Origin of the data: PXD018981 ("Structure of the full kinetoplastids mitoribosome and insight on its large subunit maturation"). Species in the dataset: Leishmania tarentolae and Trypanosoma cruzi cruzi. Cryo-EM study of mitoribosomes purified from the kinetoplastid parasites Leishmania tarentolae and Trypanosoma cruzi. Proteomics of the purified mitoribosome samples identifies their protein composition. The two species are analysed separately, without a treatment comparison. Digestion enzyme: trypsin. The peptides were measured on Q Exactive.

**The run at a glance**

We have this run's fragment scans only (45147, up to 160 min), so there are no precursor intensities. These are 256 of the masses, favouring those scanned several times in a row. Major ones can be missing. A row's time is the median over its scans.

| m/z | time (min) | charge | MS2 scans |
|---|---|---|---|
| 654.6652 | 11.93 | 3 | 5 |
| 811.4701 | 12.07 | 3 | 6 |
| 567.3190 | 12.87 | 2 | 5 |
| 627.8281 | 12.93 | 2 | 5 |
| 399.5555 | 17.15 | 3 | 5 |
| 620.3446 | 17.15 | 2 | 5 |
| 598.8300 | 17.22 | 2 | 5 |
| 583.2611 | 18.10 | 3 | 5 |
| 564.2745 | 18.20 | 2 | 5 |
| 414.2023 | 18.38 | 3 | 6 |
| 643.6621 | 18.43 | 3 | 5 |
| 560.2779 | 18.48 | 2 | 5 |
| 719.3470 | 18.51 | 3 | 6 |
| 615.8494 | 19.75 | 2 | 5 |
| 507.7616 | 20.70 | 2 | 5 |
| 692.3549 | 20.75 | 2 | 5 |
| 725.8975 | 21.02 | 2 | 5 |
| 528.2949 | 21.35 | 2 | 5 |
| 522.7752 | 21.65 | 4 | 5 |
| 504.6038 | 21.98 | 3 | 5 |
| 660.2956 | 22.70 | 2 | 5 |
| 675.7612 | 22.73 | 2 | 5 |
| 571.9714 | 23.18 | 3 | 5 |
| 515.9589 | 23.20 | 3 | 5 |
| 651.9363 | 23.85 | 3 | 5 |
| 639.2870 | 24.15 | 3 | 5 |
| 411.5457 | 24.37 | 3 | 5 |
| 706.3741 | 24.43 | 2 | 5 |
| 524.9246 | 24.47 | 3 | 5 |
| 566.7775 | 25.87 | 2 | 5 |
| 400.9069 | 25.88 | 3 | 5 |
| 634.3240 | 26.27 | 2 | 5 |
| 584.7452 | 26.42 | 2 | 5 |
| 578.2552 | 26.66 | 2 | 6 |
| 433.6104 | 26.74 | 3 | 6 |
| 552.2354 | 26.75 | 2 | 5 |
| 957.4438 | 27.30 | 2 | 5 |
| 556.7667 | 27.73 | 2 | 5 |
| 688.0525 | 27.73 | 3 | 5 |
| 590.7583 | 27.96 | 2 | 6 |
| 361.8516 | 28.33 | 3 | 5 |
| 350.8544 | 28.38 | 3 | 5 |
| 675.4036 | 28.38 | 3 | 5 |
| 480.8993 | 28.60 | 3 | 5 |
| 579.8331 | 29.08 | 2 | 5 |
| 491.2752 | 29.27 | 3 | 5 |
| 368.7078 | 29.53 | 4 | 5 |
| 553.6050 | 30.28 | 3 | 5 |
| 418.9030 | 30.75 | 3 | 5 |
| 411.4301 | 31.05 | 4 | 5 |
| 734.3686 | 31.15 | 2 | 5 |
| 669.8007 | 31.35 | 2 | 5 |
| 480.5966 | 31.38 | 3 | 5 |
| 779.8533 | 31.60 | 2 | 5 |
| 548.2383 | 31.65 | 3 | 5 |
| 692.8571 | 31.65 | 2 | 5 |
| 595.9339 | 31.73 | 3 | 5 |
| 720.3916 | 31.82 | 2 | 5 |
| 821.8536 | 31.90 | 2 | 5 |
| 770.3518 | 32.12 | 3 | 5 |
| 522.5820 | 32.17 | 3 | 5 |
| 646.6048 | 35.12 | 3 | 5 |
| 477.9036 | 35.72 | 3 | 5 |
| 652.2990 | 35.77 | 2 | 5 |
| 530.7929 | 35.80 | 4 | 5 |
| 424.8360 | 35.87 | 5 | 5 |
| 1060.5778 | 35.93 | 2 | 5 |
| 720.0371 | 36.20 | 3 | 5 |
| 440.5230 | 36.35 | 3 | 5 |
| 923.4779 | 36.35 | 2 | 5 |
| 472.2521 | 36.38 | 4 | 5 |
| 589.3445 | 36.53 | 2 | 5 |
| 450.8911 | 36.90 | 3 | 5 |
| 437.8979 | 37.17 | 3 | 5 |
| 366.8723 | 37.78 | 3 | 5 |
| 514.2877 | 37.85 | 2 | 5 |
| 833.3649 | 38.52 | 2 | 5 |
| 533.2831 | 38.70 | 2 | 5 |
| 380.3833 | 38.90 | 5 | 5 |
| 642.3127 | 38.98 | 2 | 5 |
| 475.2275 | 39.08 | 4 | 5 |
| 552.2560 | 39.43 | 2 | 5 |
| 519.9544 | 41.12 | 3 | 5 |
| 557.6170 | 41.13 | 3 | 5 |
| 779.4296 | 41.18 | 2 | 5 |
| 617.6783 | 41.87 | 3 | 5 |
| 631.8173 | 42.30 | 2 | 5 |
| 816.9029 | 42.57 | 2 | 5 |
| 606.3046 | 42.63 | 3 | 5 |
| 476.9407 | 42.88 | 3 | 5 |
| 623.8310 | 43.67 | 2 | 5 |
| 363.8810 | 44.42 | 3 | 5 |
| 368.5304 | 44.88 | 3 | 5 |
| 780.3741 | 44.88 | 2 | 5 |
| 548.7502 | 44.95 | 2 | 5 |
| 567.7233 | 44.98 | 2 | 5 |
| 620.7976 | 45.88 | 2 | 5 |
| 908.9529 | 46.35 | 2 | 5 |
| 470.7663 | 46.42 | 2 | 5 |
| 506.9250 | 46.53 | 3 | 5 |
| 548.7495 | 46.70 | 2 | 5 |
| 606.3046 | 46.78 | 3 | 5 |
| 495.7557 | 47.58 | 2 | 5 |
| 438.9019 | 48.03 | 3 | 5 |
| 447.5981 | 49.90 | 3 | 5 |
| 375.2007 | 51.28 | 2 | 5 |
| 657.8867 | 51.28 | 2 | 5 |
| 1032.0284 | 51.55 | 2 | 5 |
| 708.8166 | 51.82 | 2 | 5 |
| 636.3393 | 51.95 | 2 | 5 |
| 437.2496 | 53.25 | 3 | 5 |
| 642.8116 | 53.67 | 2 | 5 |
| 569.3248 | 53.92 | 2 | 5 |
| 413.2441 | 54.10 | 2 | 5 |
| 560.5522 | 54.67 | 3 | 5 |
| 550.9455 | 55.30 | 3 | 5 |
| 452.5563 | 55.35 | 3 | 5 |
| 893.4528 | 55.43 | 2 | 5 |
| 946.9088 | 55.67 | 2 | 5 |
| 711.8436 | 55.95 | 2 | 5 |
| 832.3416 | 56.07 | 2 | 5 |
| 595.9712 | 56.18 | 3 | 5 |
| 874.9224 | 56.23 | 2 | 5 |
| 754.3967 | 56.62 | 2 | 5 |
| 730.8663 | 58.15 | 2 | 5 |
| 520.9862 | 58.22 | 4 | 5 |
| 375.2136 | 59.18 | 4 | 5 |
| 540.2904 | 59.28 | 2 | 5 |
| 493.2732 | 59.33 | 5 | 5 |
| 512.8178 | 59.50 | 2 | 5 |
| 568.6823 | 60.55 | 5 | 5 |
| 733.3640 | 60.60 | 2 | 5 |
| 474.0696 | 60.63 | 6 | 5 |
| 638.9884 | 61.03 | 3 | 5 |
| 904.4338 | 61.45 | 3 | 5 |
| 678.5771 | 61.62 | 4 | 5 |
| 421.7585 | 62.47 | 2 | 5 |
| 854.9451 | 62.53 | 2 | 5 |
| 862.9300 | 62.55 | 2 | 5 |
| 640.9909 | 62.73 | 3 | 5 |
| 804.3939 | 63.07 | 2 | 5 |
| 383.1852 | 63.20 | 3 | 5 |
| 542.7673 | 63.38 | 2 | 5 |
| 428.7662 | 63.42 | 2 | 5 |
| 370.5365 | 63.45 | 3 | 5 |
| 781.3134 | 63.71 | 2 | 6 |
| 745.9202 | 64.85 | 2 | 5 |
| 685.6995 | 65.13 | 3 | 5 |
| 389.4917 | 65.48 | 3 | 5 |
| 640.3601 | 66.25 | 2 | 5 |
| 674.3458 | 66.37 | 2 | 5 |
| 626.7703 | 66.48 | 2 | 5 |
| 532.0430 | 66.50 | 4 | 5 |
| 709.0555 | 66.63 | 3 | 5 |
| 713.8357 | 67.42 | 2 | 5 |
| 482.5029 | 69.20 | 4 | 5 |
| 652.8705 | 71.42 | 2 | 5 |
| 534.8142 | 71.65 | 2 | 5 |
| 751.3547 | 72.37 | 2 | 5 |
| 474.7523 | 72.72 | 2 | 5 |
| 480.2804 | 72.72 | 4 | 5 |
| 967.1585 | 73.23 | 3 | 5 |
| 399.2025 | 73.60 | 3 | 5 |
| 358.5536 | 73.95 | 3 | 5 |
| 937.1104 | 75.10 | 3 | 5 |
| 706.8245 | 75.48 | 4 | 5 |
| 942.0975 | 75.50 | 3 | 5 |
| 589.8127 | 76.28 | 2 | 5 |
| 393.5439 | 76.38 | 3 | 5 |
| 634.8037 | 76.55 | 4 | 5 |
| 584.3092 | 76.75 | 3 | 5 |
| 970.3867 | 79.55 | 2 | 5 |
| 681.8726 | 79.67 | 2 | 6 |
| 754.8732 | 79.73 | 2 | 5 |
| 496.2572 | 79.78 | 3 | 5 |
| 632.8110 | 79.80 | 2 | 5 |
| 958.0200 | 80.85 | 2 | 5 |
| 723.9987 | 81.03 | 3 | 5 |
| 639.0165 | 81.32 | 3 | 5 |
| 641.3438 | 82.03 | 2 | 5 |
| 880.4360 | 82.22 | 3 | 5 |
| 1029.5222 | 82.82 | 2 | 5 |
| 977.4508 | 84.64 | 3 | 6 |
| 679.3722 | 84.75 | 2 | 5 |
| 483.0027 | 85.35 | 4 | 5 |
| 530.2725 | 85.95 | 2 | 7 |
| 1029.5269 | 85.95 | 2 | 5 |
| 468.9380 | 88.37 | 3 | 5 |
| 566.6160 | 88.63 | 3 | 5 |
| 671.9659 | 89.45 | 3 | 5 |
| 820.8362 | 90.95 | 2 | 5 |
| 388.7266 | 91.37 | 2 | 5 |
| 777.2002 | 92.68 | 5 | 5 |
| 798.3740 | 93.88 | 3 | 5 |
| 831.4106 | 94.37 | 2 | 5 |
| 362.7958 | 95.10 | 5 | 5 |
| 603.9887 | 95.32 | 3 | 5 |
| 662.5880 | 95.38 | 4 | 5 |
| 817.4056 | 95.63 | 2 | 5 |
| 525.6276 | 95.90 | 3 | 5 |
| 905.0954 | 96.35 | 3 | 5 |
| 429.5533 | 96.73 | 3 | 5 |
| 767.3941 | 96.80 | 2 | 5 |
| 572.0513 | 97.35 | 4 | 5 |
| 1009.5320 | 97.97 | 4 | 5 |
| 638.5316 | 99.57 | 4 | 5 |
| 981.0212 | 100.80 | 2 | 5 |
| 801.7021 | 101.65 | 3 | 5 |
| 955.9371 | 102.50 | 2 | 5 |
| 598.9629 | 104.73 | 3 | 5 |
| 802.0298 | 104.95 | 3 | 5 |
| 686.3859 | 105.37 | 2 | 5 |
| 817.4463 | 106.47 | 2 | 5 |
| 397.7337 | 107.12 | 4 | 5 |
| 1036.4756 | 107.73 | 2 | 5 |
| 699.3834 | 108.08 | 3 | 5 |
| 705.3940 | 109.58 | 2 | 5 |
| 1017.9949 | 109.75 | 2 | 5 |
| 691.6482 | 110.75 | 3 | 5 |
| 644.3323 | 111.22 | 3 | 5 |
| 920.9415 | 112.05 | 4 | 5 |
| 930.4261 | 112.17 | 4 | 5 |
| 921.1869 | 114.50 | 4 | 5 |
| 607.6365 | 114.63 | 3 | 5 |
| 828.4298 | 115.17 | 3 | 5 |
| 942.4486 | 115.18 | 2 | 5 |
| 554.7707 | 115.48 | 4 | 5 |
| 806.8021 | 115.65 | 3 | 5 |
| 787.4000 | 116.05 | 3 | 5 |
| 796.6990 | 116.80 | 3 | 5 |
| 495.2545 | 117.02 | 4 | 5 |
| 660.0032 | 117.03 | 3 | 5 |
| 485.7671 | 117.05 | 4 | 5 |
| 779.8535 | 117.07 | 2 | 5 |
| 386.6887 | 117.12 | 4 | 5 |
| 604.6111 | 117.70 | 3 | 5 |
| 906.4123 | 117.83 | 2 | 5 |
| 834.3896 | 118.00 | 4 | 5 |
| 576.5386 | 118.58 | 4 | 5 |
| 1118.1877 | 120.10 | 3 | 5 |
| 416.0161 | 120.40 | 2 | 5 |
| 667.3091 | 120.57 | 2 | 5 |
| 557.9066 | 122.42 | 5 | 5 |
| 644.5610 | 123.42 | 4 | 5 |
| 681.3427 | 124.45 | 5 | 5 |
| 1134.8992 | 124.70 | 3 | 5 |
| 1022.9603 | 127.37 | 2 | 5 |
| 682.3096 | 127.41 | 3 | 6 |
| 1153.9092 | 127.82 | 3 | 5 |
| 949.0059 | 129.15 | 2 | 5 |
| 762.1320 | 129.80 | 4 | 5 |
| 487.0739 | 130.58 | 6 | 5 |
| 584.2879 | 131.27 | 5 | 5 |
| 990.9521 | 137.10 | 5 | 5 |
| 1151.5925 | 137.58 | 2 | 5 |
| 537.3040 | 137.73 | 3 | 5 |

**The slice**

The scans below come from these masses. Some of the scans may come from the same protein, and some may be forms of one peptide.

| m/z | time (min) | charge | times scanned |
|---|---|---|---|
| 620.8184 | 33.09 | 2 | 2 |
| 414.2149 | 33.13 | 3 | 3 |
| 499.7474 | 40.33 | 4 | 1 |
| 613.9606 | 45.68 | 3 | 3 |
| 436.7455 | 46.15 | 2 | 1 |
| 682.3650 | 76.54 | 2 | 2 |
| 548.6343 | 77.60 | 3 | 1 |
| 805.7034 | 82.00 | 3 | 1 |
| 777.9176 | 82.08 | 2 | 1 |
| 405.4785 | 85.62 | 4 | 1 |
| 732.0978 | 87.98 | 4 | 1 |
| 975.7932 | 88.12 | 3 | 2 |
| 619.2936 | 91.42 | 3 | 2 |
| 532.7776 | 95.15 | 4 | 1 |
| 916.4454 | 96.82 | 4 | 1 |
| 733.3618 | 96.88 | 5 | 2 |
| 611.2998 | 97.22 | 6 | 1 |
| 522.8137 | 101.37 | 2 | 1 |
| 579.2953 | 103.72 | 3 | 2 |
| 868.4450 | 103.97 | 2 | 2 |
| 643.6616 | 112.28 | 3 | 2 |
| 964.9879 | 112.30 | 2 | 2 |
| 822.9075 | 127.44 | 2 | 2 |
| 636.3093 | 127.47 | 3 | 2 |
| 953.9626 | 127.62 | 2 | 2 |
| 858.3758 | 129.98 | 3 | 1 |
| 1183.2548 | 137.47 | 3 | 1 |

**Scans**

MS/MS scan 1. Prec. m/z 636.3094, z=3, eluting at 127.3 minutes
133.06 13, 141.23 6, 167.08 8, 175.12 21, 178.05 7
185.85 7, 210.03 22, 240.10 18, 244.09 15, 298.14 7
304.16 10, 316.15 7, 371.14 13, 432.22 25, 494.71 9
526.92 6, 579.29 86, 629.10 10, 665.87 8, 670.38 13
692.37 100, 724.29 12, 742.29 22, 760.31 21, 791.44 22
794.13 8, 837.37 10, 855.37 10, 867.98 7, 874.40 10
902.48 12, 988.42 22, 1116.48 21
Proposed peptide: EAFHGMSIDQVIFQER, 99%
What each peak is: 175.12 is y1; 304.16 is y2; 432.22 is y3; 579.29 is y4; 692.37 is y5; 791.44 is y6; 760.31 is b7; 988.42 is b9; 494.71 is b9²⁺; 1116.48 is b10; 902.48 is y7-NH3; 742.29 is b7-H2O; 855.37 is b8-H2O; 244.09 is internal DQ; 298.14 is internal SID-H2O; 316.15 is internal SID

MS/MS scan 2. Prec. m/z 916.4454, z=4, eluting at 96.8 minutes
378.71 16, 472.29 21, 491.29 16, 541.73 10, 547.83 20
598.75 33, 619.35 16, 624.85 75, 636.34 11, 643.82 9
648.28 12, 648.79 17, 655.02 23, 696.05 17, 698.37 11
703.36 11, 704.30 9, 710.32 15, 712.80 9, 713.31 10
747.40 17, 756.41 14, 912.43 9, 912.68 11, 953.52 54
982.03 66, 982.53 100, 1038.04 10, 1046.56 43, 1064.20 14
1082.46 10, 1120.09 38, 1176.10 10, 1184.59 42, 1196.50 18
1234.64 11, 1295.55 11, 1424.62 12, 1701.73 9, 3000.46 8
Proposed peptide: MGPTSHVNEENVEFEGPSTPTRGDLPKHFPTVR, 90%
What each peak is: 472.29 is y4; 619.35 is y5; 756.41 is y6; 378.71 is y6²⁺; 491.29 is y8²⁺; 547.83 is y9²⁺; 953.52 is y17²⁺; 982.03 is y18²⁺; 655.02 is y18³⁺; 1046.56 is y19²⁺; 1120.09 is y20²⁺; 1184.59 is y21²⁺; 710.32 is b7; 1082.46 is b10; 541.73 is b10²⁺; 1196.50 is b11; 598.75 is b11²⁺; 1295.55 is b12; 648.28 is b12²⁺; 1424.62 is b13; 712.80 is b13²⁺; 624.85 is y11-H2O²⁺; 1038.04 is y19-NH3²⁺; 1176.10 is y21-NH3²⁺; 704.30 is b13-NH3²⁺; 648.79 is b12²⁺+i; 982.53 is y18²⁺+i

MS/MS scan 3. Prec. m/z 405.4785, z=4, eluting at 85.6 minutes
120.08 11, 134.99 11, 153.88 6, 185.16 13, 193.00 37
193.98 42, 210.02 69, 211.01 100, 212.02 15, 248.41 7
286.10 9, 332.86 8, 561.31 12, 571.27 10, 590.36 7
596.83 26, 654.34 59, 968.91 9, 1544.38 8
Proposed peptide: VLVDAAERFSEKVR, 60%
What each peak is: 561.31 is y9²⁺; 596.83 is y10²⁺; 654.34 is y11²⁺; 185.16 is a2; 120.08 is F immonium

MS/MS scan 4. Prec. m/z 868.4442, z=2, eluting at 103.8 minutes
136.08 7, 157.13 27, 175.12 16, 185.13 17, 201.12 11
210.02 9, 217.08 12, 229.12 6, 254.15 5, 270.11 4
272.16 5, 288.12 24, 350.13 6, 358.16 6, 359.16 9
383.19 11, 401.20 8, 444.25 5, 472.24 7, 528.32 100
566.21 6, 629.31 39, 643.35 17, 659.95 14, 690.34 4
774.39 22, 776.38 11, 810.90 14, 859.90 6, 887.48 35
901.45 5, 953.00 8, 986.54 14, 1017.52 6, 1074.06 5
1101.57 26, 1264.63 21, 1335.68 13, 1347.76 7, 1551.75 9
Proposed peptide: AISEAYDVLMDPQKR, 90%
What each peak is: 175.12 is y1; 528.32 is y4; 643.35 is y5; 774.39 is y6; 887.48 is y7; 444.25 is y7²⁺; 986.54 is y8; 1101.57 is y9; 1264.63 is y10; 1335.68 is y11; 1551.75 is y13; 776.38 is y13²⁺; 185.13 is b2; 272.16 is b3; 401.20 is b4; 472.24 is b5; 254.15 is b3-H2O; 383.19 is b4-H2O; 157.13 is a2; 201.12 is internal IS; 217.08 is internal SE; 270.11 is internal SEA-H2O; 288.12 is internal SEA; 350.13 is internal AYD; 136.08 is Y immonium

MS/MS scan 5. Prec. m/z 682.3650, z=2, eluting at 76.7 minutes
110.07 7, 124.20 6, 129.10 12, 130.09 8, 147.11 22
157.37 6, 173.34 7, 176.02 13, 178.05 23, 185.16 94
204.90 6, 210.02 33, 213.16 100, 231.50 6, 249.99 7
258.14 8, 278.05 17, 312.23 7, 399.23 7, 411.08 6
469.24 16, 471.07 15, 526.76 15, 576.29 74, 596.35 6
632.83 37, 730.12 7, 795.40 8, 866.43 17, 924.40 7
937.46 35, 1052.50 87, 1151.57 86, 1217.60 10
Proposed peptide: VLVDAAERFSEK, 99%
What each peak is: 147.11 is y1; 795.40 is y6; 866.43 is y7; 937.46 is y8; 469.24 is y8²⁺; 1052.50 is y9; 526.76 is y9²⁺; 1151.57 is y10; 576.29 is y10²⁺; 632.83 is y11²⁺; 213.16 is b2; 312.23 is b3; 1217.60 is b11; 129.10 is y1-H2O; 130.09 is y1-NH3; 258.14 is y2-H2O; 185.16 is a2

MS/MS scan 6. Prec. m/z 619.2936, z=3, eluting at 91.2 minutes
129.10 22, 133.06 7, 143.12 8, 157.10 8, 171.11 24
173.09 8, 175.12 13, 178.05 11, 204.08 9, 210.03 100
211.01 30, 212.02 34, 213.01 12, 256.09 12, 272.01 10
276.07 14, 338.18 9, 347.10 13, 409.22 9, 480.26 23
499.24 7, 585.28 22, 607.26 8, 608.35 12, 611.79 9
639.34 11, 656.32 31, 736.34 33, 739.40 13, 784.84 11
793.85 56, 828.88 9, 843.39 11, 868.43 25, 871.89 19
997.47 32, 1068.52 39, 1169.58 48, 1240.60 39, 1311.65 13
Proposed peptide: LGVDC[+57.0215]AATAEEMKAAYR, 99%
What each peak is: 175.12 is y1; 338.18 is y2; 409.22 is y3; 480.26 is y4; 608.35 is y5; 739.40 is y6; 868.43 is y7; 997.47 is y8; 499.24 is y8²⁺; 1068.52 is y9; 585.28 is y10²⁺; 1240.60 is y11; 656.32 is y12²⁺; 736.34 is y13²⁺; 793.85 is y14²⁺; 843.39 is y15²⁺; 871.89 is y16²⁺; 171.11 is b2; 611.79 is y11-H2O²⁺; 784.84 is y14-H2O²⁺; 143.12 is a2; 129.10 is internal GV-CO; 157.10 is internal GV; 173.09 is internal AT; 276.07 is internal DC[+57.0215]; 347.10 is internal DC[+57.0215]A

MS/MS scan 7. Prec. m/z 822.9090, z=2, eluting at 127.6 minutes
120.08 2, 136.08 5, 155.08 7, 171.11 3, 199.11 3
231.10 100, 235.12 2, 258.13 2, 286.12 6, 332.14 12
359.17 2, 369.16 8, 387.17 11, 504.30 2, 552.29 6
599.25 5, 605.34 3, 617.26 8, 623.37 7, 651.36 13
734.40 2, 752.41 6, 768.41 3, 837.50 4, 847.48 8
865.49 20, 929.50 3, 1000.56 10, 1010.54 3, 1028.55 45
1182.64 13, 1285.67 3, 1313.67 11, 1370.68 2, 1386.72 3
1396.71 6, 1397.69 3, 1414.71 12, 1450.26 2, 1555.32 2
Proposed peptide: FLGPHVTLYPGMTPD, 99%
What each peak is: 231.10 is y2; 332.14 is y3; 617.26 is y6; 552.29 is b5; 651.36 is b6; 752.41 is b7; 865.49 is b8; 1028.55 is b9; 1182.64 is b11; 1313.67 is b12; 1414.71 is b13; 599.25 is y6-H2O; 734.40 is b7-H2O; 847.48 is b8-H2O; 1010.54 is b9-H2O; 1396.71 is b13-H2O; 623.37 is a6; 837.50 is a8; 1000.56 is a9; 1285.67 is a12; 1386.72 is a13; 155.08 is internal GP; 171.11 is internal LG; 199.11 is internal TP; 235.12 is internal PH; 286.12 is internal PGM; 387.17 is internal PGMT; 120.08 is F immonium; 136.08 is Y immonium

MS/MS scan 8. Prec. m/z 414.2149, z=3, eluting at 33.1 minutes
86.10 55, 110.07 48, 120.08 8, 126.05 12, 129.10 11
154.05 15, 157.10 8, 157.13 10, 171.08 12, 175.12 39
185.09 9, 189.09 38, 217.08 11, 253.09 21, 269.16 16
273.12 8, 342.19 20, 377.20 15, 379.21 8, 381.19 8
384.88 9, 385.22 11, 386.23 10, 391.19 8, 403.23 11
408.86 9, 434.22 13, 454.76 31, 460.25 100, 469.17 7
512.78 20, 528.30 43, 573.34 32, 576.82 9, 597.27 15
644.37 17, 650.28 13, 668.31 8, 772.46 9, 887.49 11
Proposed peptide: SEHDKALGLDR, 99%
What each peak is: 175.12 is y1; 403.23 is y3; 460.25 is y4; 573.34 is y5; 644.37 is y6; 772.46 is y7; 887.49 is y8; 512.78 is y9²⁺; 342.19 is y9³⁺; 217.08 is b2; 469.17 is b4; 597.27 is b5; 668.31 is b6; 391.19 is b7²⁺; 273.12 is y2-NH3; 385.22 is y3-H2O; 650.28 is b6-H2O; 189.09 is a2; 253.09 is internal HD; 381.19 is internal HDK; 86.10 is L/I immonium; 110.07 is H immonium

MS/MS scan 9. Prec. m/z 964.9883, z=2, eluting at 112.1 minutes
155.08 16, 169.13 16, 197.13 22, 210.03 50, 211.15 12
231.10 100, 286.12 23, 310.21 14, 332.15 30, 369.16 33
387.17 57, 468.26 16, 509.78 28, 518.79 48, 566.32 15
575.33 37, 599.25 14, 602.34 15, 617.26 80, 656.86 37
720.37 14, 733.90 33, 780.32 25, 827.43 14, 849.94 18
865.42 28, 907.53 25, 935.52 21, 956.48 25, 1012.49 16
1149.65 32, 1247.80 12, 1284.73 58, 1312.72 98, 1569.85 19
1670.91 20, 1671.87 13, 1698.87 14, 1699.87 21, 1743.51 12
Compared with scan 7, this peptide measures about 284.16 Da heavier. The peaks in common include scan 7's y2, y3 and y6. Moved by the same mass: that scan's b6 to 935.52 (b9 here), b8 to 1149.65 (b11 here), b9 to 1312.72 (b12 here), b13 to 1698.87 (b16 here).
Proposed peptide: AGRFLGPHVTLYPGMTPD, 90%
What each peak is: 231.10 is y2; 332.15 is y3; 617.26 is y6; 780.32 is y7; 602.34 is b6; 935.52 is b9; 468.26 is b9²⁺; 518.79 is b10²⁺; 1149.65 is b11; 575.33 is b11²⁺; 1312.72 is b12; 656.86 is b12²⁺; 733.90 is b14²⁺; 1698.87 is b16; 849.94 is b16²⁺; 599.25 is y6-H2O; 509.78 is b10-H2O²⁺; 566.32 is b11-H2O²⁺; 956.48 is precursor-NH3²⁺; 155.08 is internal GP; 286.12 is internal PGM; 387.17 is internal PGMT; 1699.87 is b16+i

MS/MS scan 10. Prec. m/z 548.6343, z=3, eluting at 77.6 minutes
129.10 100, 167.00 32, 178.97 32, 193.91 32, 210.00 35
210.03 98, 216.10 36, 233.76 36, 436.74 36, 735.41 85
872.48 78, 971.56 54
Proposed peptide: TNKDTLVHYNLGIR, 90%
What each peak is: 735.41 is y6; 872.48 is y7; 436.74 is y7²⁺; 971.56 is y8; 216.10 is b2

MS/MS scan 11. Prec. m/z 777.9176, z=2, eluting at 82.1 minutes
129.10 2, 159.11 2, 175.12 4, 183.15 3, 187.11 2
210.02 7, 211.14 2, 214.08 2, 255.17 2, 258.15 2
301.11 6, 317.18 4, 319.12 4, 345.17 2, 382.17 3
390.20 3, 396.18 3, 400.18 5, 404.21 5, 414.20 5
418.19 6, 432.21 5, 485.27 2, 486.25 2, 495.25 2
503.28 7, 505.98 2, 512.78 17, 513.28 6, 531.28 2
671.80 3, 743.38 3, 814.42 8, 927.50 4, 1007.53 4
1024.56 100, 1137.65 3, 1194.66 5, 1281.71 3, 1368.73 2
Proposed peptide: VSSSGIPIANYYKR, 99%
What each peak is: 175.12 is y1; 743.38 is y5; 814.42 is y6; 927.50 is y7; 1024.56 is y8; 512.78 is y8²⁺; 1137.65 is y9; 1194.66 is y10; 1281.71 is y11; 1368.73 is y12; 187.11 is b2; 418.19 is b5; 531.28 is b6; 1007.53 is y8-NH3; 400.18 is b5-H2O; 159.11 is a2; 390.20 is a5; 503.28 is a6; 183.15 is internal IP-CO; 211.14 is internal IP; 258.15 is internal SGI; 319.12 is internal SSSG; 345.17 is internal SSGI

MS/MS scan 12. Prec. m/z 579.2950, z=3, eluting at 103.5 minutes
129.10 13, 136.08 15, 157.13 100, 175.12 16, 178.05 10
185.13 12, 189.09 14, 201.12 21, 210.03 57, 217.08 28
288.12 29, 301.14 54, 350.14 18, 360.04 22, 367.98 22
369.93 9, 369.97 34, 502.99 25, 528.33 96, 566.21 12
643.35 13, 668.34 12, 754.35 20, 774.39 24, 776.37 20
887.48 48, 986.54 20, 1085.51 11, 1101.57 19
The same neutral mass as scan 4, in a different charge state and at about the same time. Recurring here: that scan's y1, y4, y5, y6, y7, y8, y9 and y13²⁺.
Proposed peptide: AISEAYDVLMDPQKR, 99%
What each peak is: 175.12 is y1; 528.33 is y4; 643.35 is y5; 774.39 is y6; 887.48 is y7; 986.54 is y8; 1101.57 is y9; 668.34 is y11²⁺; 776.37 is y13²⁺; 185.13 is b2; 157.13 is a2; 189.09 is internal SE-CO; 201.12 is internal IS; 217.08 is internal SE; 288.12 is internal SEA; 350.14 is internal AYD; 136.08 is Y immonium

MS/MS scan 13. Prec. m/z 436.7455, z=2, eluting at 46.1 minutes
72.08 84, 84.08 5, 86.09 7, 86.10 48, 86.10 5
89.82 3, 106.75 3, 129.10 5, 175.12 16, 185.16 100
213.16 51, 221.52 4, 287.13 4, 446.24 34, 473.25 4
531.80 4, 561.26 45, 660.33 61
Against scan 5, the neutral mass is about 491.24 Da lighter. The peaks in common include that scan's b2. Shifted by that mass: scan 5's y8 to 446.24 (y4 here), y9 to 561.26 (y5 here), y10 to 660.33 (y6 here).
Proposed peptide: VLVDAAER, 85%
What each peak is: 175.12 is y1; 446.24 is y4; 561.26 is y5; 660.33 is y6; 213.16 is b2; 287.13 is y2-NH3; 185.16 is a2; 72.08 is V immonium; 86.10 is L/I immonium

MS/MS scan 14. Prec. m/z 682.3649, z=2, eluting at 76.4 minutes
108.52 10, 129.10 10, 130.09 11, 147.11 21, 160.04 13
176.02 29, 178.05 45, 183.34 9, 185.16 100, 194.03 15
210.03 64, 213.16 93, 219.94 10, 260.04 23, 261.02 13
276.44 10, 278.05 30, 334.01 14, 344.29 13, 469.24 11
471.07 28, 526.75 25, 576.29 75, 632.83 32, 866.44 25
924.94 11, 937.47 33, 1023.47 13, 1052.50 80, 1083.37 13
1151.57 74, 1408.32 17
The same precursor as scan 5 and at about the same time. Shared peaks include that scan's y7, y8, y8²⁺, y9, y9²⁺, y10, y10²⁺ and y11²⁺.
Proposed peptide: VLVDAAERFSEK, 99%
What each peak is: 147.11 is y1; 866.44 is y7; 937.47 is y8; 469.24 is y8²⁺; 1052.50 is y9; 526.75 is y9²⁺; 1151.57 is y10; 576.29 is y10²⁺; 632.83 is y11²⁺; 213.16 is b2; 129.10 is y1-H2O; 130.09 is y1-NH3; 185.16 is a2

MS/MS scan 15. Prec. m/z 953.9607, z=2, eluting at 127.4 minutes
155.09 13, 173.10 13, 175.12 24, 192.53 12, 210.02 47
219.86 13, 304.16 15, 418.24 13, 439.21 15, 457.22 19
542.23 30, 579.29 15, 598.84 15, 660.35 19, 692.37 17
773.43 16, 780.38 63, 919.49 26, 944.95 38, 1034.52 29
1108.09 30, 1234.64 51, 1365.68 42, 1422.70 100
The same neutral mass as scan 1, at another charge and at about the same time. The peaks in common include scan 1's y1, y2, y4 and y5.
Proposed peptide: EAFHGMSIDQVIFQER, 99%
What each peak is: 175.12 is y1; 304.16 is y2; 579.29 is y4; 692.37 is y5; 919.49 is y7; 1034.52 is y8; 1234.64 is y10; 1365.68 is y11; 1422.70 is y12; 780.38 is y13²⁺; 542.23 is b5; 773.43 is y6-H2O; 944.95 is precursor-H2O²⁺

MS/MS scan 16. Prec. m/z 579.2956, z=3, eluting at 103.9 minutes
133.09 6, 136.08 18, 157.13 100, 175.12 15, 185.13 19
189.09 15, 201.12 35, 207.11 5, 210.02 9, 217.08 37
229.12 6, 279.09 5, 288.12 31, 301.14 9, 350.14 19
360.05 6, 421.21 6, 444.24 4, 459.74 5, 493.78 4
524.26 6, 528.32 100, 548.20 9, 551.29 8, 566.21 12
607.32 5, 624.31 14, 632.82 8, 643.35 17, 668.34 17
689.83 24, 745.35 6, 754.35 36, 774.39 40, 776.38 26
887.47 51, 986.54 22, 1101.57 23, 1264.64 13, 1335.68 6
The same precursor as scan 12 and at about the same time. The peaks in common include that scan's y4, y5, y6, y7, y8, y9, y11²⁺ and y13²⁺.
Proposed peptide: AISEAYDVLMDPQKR, 99%
What each peak is: 175.12 is y1; 528.32 is y4; 643.35 is y5; 774.39 is y6; 887.47 is y7; 444.24 is y7²⁺; 986.54 is y8; 493.78 is y8²⁺; 1101.57 is y9; 551.29 is y9²⁺; 1264.64 is y10; 632.82 is y10²⁺; 1335.68 is y11; 668.34 is y11²⁺; 776.38 is y13²⁺; 185.13 is b2; 624.31 is y10-NH3²⁺; 157.13 is a2; 189.09 is internal SE-CO; 201.12 is internal IS; 217.08 is internal SE; 279.09 is internal YD; 288.12 is internal SEA; 350.14 is internal AYD; 136.08 is Y immonium

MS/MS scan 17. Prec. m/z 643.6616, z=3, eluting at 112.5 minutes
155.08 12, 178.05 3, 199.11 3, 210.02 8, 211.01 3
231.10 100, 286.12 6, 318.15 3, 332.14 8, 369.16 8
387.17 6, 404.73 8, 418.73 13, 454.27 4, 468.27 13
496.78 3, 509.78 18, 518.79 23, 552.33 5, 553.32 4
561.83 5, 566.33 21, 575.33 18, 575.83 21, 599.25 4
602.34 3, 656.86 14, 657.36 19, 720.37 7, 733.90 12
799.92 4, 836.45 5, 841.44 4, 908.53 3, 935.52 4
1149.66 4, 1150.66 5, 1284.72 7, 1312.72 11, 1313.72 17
The same neutral mass as scan 9, at another charge and at about the same time. Shared peaks include scan 9's b10²⁺, b11, b11²⁺, b12, b12²⁺, b14²⁺, y2 and y3.
Proposed peptide: AGRFLGPHVTLYPGMTPD, 99%
What each peak is: 231.10 is y2; 332.14 is y3; 602.34 is b6; 836.45 is b8; 418.73 is b8²⁺; 935.52 is b9; 468.27 is b9²⁺; 518.79 is b10²⁺; 1149.66 is b11; 575.33 is b11²⁺; 1312.72 is b12; 656.86 is b12²⁺; 733.90 is b14²⁺; 599.25 is y6-H2O; 509.78 is b10-H2O²⁺; 566.33 is b11-H2O²⁺; 1284.72 is a12; 155.08 is internal GP; 199.11 is internal TP; 286.12 is internal PGM; 318.15 is internal YPG; 387.17 is internal PGMT; 575.83 is b11²⁺+i; 657.36 is b12²⁺+i; 1150.66 is b11+i; 1313.72 is b12+i

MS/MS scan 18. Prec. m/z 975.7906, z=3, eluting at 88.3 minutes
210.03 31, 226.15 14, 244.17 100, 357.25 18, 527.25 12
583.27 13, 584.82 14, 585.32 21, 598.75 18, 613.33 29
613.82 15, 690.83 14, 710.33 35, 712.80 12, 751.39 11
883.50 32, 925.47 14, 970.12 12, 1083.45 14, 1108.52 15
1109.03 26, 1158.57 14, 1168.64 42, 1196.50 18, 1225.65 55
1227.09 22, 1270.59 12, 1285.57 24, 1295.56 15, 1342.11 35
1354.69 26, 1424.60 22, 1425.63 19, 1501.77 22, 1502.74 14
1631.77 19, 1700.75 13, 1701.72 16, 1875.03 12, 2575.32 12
Relative to scan 2, this peptide measures about 737.40 Da lighter. The peaks in common include that scan's b7, b11, b11²⁺, b12, b13 and b13²⁺. Shifted by that mass, divided by the ion's charge: scan 2's y17²⁺ to 584.82 (y11²⁺ here), y18²⁺ to 613.33 (y12²⁺ here), y20²⁺ to 751.39 (y14²⁺ here).
Proposed peptide: MGPTSHVNEENVEFEGPSTPTRGDLPK, 90%
What each peak is: 244.17 is y2; 357.25 is y3; 883.50 is y8; 1168.64 is y11; 584.82 is y11²⁺; 1225.65 is y12; 613.33 is y12²⁺; 1354.69 is y13; 1501.77 is y14; 751.39 is y14²⁺; 1108.52 is y20²⁺; 710.33 is b7; 1196.50 is b11; 598.75 is b11²⁺; 1295.56 is b12; 1424.60 is b13; 712.80 is b13²⁺; 1700.75 is b15; 226.15 is y2-H2O; 970.12 is precursor-NH3³⁺; 527.25 is internal PTRGD; 1109.03 is y20²⁺+i

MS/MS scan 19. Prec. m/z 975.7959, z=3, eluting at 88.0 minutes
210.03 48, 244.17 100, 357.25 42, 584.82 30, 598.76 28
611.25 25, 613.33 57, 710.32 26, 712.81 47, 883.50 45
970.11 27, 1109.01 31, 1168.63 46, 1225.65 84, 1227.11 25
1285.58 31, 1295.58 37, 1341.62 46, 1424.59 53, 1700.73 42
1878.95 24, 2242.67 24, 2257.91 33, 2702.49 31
The same precursor as scan 18 and at about the same time. The peaks in common include scan 18's b15, y2, y3, y8, y11, y11²⁺, y12 and y12²⁺.
Proposed peptide: MGPTSHVNEENVEFEGPSTPTRGDLPK, 90%
What each peak is: 244.17 is y2; 357.25 is y3; 883.50 is y8; 1168.63 is y11; 584.82 is y11²⁺; 1225.65 is y12; 613.33 is y12²⁺; 611.25 is b6; 710.32 is b7; 598.76 is b11²⁺; 1295.58 is b12; 1424.59 is b13; 712.81 is b13²⁺; 1700.73 is b15; 1341.62 is b25²⁺; 970.11 is precursor-NH3³⁺

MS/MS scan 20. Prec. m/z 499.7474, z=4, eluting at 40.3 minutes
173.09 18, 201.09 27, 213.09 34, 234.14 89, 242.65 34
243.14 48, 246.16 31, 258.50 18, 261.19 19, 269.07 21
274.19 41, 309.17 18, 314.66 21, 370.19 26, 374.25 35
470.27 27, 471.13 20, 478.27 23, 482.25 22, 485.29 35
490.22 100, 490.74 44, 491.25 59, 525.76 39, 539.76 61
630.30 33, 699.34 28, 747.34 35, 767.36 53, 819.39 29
Proposed peptide: RALEC[+57.0215]HPDVVSDDQKAR, 99%
What each peak is: 246.16 is y2; 374.25 is y3; 309.17 is y5²⁺; 819.39 is y7; 470.27 is b4; 630.30 is b5; 767.36 is b6; 490.22 is b8²⁺; 539.76 is b9²⁺; 485.29 is y4-NH3; 243.14 is y4-NH3²⁺; 213.09 is internal PD

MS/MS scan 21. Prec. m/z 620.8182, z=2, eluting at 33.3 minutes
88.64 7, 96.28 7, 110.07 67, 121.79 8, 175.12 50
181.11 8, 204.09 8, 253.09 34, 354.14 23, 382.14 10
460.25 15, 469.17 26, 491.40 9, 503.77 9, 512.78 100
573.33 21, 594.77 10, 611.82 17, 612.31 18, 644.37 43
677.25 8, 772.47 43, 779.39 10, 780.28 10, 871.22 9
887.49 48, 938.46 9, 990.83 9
The same neutral mass as scan 8, in a different charge state and at about the same time. Shared peaks include scan 8's b4, y1, y4, y5, y6, y7, y8 and y9²⁺.
Proposed peptide: SEHDKALGLDR, 99%
What each peak is: 175.12 is y1; 460.25 is y4; 573.33 is y5; 644.37 is y6; 772.47 is y7; 887.49 is y8; 512.78 is y9²⁺; 354.14 is b3; 469.17 is b4; 503.77 is y9-H2O²⁺; 253.09 is internal HD; 382.14 is internal EHD; 110.07 is H immonium

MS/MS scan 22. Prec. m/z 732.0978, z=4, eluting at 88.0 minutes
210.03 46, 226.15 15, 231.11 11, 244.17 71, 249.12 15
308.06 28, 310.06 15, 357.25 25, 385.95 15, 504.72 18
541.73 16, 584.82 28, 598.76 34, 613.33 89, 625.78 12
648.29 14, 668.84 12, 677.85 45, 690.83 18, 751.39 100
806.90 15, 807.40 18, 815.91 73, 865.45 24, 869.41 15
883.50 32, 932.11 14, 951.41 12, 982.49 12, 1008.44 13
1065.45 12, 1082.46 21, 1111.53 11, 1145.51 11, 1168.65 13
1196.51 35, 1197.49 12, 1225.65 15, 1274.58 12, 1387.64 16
The same neutral mass as scan 19, in a different charge state and at about the same time. Shared peaks include that scan's b11²⁺, y2, y3, y8, y11, y11²⁺, y12 and y12²⁺.
Proposed peptide: MGPTSHVNEENVEFEGPSTPTRGDLPK, 90%
What each peak is: 244.17 is y2; 357.25 is y3; 883.50 is y8; 1168.65 is y11; 584.82 is y11²⁺; 1225.65 is y12; 613.33 is y12²⁺; 677.85 is y13²⁺; 751.39 is y14²⁺; 815.91 is y15²⁺; 865.45 is y16²⁺; 932.11 is y26³⁺; 1082.46 is b10; 541.73 is b10²⁺; 1196.51 is b11; 598.76 is b11²⁺; 648.29 is b12²⁺; 226.15 is y2-H2O; 668.84 is y13-H2O²⁺; 806.90 is y15-H2O²⁺; 807.40 is y15-NH3²⁺

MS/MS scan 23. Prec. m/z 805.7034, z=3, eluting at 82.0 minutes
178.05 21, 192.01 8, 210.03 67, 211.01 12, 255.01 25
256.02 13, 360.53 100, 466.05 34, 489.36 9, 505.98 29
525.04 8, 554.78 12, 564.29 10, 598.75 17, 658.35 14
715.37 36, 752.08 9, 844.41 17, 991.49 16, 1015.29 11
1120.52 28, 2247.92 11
Compared with scan 18, the neutral mass is about 510.26 Da lighter. Recurring here: scan 18's b11²⁺. Shifted by that mass: that scan's y12 to 715.37 (y7 here), y14 to 991.49 (y9 here).
Proposed peptide: MGPTSHVNEENVEFEGPSTPTR, 90%
What each peak is: 658.35 is y6; 715.37 is y7; 844.41 is y8; 991.49 is y9; 1120.52 is y10; 598.75 is b11²⁺

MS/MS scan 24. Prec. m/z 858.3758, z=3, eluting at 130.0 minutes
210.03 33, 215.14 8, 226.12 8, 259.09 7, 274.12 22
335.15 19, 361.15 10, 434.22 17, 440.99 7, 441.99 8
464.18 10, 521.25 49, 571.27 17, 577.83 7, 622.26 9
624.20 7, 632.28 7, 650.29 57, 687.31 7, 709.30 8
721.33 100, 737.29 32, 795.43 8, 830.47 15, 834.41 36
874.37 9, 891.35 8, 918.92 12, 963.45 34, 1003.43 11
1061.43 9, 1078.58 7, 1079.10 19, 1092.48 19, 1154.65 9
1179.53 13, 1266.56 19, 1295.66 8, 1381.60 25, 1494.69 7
Proposed peptide: IC[+57.0215]SFNDPGSTLDSSEELAESVC[+57.0215]R, 99%
What each peak is: 335.15 is y2; 434.22 is y3; 521.25 is y4; 650.29 is y5; 721.33 is y6; 834.41 is y7; 963.45 is y8; 1179.53 is y10; 1266.56 is y11; 1381.60 is y12; 918.92 is y17²⁺; 274.12 is b2; 361.15 is b3; 622.26 is b5; 737.29 is b6; 632.28 is y5-H2O; 1061.43 is b10-H2O; 215.14 is internal TL; 259.09 is internal EE; 464.18 is internal SFND; 571.27 is internal PGSTLD

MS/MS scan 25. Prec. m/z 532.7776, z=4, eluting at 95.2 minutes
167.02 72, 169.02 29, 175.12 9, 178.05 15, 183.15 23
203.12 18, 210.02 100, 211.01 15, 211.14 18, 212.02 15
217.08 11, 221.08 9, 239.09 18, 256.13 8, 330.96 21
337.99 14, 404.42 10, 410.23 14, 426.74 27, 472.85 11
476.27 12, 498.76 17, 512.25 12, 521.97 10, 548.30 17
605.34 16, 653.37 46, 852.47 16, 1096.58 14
Proposed peptide: VMSEGGYVPLVDLQKHAER, 90%
What each peak is: 175.12 is y1; 512.25 is y4; 498.76 is y8²⁺; 548.30 is y9²⁺; 653.37 is y11²⁺; 203.12 is a2

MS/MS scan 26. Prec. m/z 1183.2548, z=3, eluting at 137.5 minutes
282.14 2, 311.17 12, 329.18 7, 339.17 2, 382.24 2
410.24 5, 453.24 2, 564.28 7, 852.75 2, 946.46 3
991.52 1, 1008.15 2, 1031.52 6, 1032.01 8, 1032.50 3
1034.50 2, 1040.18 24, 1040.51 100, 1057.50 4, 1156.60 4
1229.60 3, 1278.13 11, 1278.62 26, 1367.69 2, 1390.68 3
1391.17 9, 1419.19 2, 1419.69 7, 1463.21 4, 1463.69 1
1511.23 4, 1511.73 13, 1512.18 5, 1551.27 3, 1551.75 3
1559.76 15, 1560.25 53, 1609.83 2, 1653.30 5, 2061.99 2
Proposed peptide: LQSVPPSGPQPPPSDYMPFRPFYGWFAPAGVR picked at isotope +2, 50%; else LQSVPPSGPQ[+0.9840]PPPSDYMPFRPFYGWFAPAGVR picked at isotope +1, 40%
A deamidated peptide is hard to tell from a heavier isotope of the unmodified one.
What each peak is under the best match: 1367.69 is y12; 2061.99 is y17; 1031.52 is y17²⁺; 1229.60 is y21²⁺; 1278.13 is y22²⁺; 1390.68 is y24²⁺; 1419.19 is y25²⁺; 1511.23 is y27²⁺; 1559.76 is y28²⁺; 329.18 is b3; 991.52 is b10; 1551.27 is y28-NH3²⁺; 311.17 is b3-H2O; 410.24 is b4-H2O; 282.14 is internal PPS; 339.17 is internal PPSG; 564.28 is internal PPSGPQ; 1032.01 is y17²⁺+i; 1391.17 is y24²⁺+i; 1419.69 is y25²⁺+i; 1511.73 is y27²⁺+i; 1560.25 is y28²⁺+i

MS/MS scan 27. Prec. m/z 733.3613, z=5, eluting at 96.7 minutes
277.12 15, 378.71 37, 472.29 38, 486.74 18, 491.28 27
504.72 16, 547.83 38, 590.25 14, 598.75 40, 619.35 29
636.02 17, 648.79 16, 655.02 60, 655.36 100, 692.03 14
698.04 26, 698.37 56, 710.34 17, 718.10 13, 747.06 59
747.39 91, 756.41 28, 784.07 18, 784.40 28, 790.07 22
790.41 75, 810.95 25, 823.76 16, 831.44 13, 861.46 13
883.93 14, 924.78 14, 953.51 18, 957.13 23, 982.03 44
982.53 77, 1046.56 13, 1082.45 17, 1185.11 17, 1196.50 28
Same neutral mass as scan 2, in a different charge state and at about the same time. Shared peaks include scan 2's y6, y6²⁺, y8²⁺, y9²⁺, y17²⁺, y18²⁺, y18³⁺ and y19²⁺.
Proposed peptide: MGPTSHVNEENVEFEGPSTPTRGDLPKHFPTVR, 90%
What each peak is: 472.29 is y4; 619.35 is y5; 756.41 is y6; 378.71 is y6²⁺; 491.28 is y8²⁺; 547.83 is y9²⁺; 810.95 is y14²⁺; 953.51 is y17²⁺; 636.02 is y17³⁺; 982.03 is y18²⁺; 655.02 is y18³⁺; 1046.56 is y19²⁺; 698.04 is y19³⁺; 747.06 is y20³⁺; 790.07 is y21³⁺; 710.34 is b7; 1082.45 is b10; 1196.50 is b11; 598.75 is b11²⁺; 590.25 is b11-NH3²⁺; 277.12 is internal EF; 655.36 is y18³⁺+i; 698.37 is y19³⁺+i; 747.39 is y20³⁺+i; 982.53 is y18²⁺+i

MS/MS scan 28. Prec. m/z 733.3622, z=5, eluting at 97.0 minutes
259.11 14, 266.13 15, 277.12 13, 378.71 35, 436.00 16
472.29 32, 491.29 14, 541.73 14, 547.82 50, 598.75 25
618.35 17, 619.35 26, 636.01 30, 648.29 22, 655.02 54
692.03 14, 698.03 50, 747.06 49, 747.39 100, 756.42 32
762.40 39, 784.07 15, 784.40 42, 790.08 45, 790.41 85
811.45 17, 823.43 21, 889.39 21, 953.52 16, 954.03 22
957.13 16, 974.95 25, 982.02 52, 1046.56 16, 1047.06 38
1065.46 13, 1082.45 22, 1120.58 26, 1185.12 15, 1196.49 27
Same precursor as scan 27 and at about the same time. Recurring here: scan 27's y17²⁺, y17³⁺, y18²⁺, y18³⁺, y19²⁺, y19³⁺, y20³⁺ and y21³⁺.
Proposed peptide: MGPTSHVNEENVEFEGPSTPTRGDLPKHFPTVR, 90%
What each peak is: 472.29 is y4; 619.35 is y5; 756.42 is y6; 378.71 is y6²⁺; 491.29 is y8²⁺; 547.82 is y9²⁺; 953.52 is y17²⁺; 636.01 is y17³⁺; 982.02 is y18²⁺; 655.02 is y18³⁺; 1046.56 is y19²⁺; 698.03 is y19³⁺; 747.06 is y20³⁺; 790.08 is y21³⁺; 1082.45 is b10; 541.73 is b10²⁺; 1196.49 is b11; 598.75 is b11²⁺; 648.29 is b12²⁺; 259.11 is internal EF-H2O; 277.12 is internal EF; 747.39 is y20³⁺+i; 790.41 is y21³⁺+i; 954.03 is y17²⁺+i; 1047.06 is y19²⁺+i

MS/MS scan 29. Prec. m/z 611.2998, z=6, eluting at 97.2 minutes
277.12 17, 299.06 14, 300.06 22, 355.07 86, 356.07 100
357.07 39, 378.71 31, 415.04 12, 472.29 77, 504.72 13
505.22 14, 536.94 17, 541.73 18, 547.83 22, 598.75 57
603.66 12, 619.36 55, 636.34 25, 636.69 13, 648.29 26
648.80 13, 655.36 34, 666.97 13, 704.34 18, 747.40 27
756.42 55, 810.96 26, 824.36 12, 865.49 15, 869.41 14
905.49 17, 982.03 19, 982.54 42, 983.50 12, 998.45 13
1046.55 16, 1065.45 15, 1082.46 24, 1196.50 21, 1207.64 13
The same neutral mass as scan 2, at another charge and at about the same time. The peaks in common include scan 2's b12²⁺, y4, y5, y6, y6²⁺, y9²⁺, y18²⁺ and y19²⁺.
Proposed peptide: MGPTSHVNEENVEFEGPSTPTRGDLPKHFPTVR, 90%
What each peak is: 472.29 is y4; 619.36 is y5; 756.42 is y6; 378.71 is y6²⁺; 547.83 is y9²⁺; 810.96 is y14²⁺; 603.66 is y16³⁺; 982.03 is y18²⁺; 1046.55 is y19²⁺; 1082.46 is b10; 541.73 is b10²⁺; 1196.50 is b11; 598.75 is b11²⁺; 648.29 is b12²⁺; 277.12 is internal EF

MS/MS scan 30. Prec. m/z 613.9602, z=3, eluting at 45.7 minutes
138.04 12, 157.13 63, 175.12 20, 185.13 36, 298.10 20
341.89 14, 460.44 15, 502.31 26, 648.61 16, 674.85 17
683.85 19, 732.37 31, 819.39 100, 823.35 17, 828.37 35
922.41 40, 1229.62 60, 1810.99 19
Proposed peptide: ALEC[+57.0215]HPDVVSDDQKAR, 99%
What each peak is: 175.12 is y1; 502.31 is y4; 732.37 is y6; 819.39 is y7; 1229.62 is y11; 683.85 is y12²⁺; 828.37 is y14²⁺; 185.13 is b2; 823.35 is b7; 922.41 is b8; 674.85 is y12-H2O²⁺; 157.13 is a2; 298.10 is internal C[+57.0215]H

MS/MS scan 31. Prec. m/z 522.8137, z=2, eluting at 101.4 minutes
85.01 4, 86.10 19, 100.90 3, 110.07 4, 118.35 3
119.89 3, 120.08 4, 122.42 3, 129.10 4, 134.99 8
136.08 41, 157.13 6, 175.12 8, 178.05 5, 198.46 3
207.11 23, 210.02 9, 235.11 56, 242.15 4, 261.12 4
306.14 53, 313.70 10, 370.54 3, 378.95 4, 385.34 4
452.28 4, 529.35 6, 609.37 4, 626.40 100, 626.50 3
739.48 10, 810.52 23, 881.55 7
Proposed peptide: YAALPGLIAR, 99%
What each peak is: 175.12 is y1; 529.35 is y5; 626.40 is y6; 313.70 is y6²⁺; 739.48 is y7; 810.52 is y8; 881.55 is y9; 235.11 is b2; 306.14 is b3; 609.37 is y6-NH3; 207.11 is a2; 452.28 is internal PGLIA; 86.10 is L/I immonium; 136.08 is Y immonium

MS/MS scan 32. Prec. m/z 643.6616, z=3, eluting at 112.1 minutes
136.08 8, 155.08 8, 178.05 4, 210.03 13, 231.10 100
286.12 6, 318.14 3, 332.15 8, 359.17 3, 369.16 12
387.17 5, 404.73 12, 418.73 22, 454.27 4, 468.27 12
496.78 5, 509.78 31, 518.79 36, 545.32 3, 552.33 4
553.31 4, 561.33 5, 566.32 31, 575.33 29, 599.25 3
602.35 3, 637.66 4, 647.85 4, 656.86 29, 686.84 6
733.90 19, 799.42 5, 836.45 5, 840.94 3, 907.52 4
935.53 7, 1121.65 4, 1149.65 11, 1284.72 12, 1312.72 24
Same precursor as scan 17 and at about the same time. The peaks in common include that scan's b10²⁺, b11, b11²⁺, b12, b12²⁺, b14²⁺, y2 and y3.
Proposed peptide: AGRFLGPHVTLYPGMTPD, 99%
What each peak is: 231.10 is y2; 332.15 is y3; 545.32 is b5; 602.35 is b6; 836.45 is b8; 418.73 is b8²⁺; 935.53 is b9; 468.27 is b9²⁺; 518.79 is b10²⁺; 1149.65 is b11; 575.33 is b11²⁺; 1312.72 is b12; 656.86 is b12²⁺; 733.90 is b14²⁺; 799.42 is b15²⁺; 599.25 is y6-H2O; 509.78 is b10-H2O²⁺; 566.32 is b11-H2O²⁺; 647.85 is b12-H2O²⁺; 840.94 is b16-H2O²⁺; 907.52 is a9; 1284.72 is a12; 637.66 is precursor-H2O³⁺; 155.08 is internal GP; 286.12 is internal PGM; 318.14 is internal YPG; 387.17 is internal PGMT; 136.08 is Y immonium

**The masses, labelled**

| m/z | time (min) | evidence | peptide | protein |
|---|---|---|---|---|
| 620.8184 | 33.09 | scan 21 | SEHDKALGLDR | Putative heat shock protein (A0A2V2WYV3) |
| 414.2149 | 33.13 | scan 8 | SEHDKALGLDR | Putative heat shock protein (A0A2V2WYV3) |
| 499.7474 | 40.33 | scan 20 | RALEC[+57.0215]HPDVVSDDQKAR | Putative heat shock protein (A0A2V2WYV3) |
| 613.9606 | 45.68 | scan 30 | ALEC[+57.0215]HPDVVSDDQKAR | Putative heat shock protein (A0A2V2WYV3) |
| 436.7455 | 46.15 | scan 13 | VLVDAAER | Putative heat shock protein (A0A2V2WYV3) |
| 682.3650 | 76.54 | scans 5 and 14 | VLVDAAERFSEK | Putative heat shock protein (A0A2V2WYV3) |
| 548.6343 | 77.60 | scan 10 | TNKDTLVHYNLGIR | Uncharacterized protein (A0A7J6YBM5) |
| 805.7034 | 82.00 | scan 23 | MGPTSHVNEENVEFEGPSTPTR | Putative heat shock protein (A0A2V2WYV3) |
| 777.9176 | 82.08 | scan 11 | VSSSGIPIANYYKR | Putative heat shock protein (A0A2V2WYV3) |
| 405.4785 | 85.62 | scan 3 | VLVDAAERFSEKVR (uncertain) | Putative heat shock protein (A0A2V2WYV3), if the peptide is right |
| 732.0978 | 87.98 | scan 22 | MGPTSHVNEENVEFEGPSTPTRGDLPK | Putative heat shock protein (A0A2V2WYV3) |
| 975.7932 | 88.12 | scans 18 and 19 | MGPTSHVNEENVEFEGPSTPTRGDLPK | Putative heat shock protein (A0A2V2WYV3) |
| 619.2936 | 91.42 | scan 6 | LGVDC[+57.0215]AATAEEMKAAYR | Putative heat shock protein (A0A2V2WYV3) |
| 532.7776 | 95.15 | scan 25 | VMSEGGYVPLVDLQKHAER | Uncharacterized protein (A0A7J6YBM5) |
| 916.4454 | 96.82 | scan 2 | MGPTSHVNEENVEFEGPSTPTRGDLPKHFPTVR | Putative heat shock protein (A0A2V2WYV3) |
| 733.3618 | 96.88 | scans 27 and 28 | MGPTSHVNEENVEFEGPSTPTRGDLPKHFPTVR | Putative heat shock protein (A0A2V2WYV3) |
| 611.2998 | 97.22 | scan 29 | MGPTSHVNEENVEFEGPSTPTRGDLPKHFPTVR | Putative heat shock protein (A0A2V2WYV3) |
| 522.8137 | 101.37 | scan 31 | YAALPGLIAR | Uncharacterized protein (A0A7J6YBM5) |
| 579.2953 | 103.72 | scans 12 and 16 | AISEAYDVLMDPQKR | Putative heat shock protein (A0A2V2WYV3) |
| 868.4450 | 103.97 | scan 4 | AISEAYDVLMDPQKR | Putative heat shock protein (A0A2V2WYV3) |
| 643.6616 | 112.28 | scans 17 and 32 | AGRFLGPHVTLYPGMTPD | Uncharacterized protein (A0A2V2VJD3) |
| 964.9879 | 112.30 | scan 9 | AGRFLGPHVTLYPGMTPD | Uncharacterized protein (A0A2V2VJD3) |
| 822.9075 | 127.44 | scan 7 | FLGPHVTLYPGMTPD | Uncharacterized protein (A0A2V2VJD3) |
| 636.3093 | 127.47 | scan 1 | EAFHGMSIDQVIFQER | Putative heat shock protein (A0A2V2WYV3) |
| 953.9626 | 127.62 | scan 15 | EAFHGMSIDQVIFQER | Putative heat shock protein (A0A2V2WYV3) |
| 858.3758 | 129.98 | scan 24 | IC[+57.0215]SFNDPGSTLDSSEELAESVC[+57.0215]R | Uncharacterized protein (A0A7J6YBM5) |
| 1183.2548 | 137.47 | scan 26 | LQSVPPSGPQPPPSDYMPFRPFYGWFAPAGVR picked at isotope +2 (uncertain) | Putative heat shock protein (A0A2V2WYV3) |

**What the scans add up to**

- Scans 1, 2, 4, 5, 6, 8, 11, 12, 13, 14, 15, 16, 18, 19, 20, 21, 22, 23, 26, 27, 28, 29 and 30: 13 peptides of Putative heat shock protein (C3747_41g239, A0A2V2WYV3, Trypanosoma cruzi). These scans cover residues 37-67, 69-85, 92-117, 161-176, 203-214, 229-260 and 267-299 of its 335 residues. Scan 3 may belong here too.
- Scans 7, 9, 17 and 32: 2 peptides of Uncharacterized protein (C3747_264g21, A0A2V2VJD3, Trypanosoma cruzi). These scans cover residues 291-308 of its 308 residues.
- Scans 10, 24, 25 and 31: 4 peptides of Uncharacterized protein (ECC02_002675, A0A7J6YBM5, Trypanosoma cruzi). These scans cover residues 436-468, 670-679 and 825-847 of its 929 residues.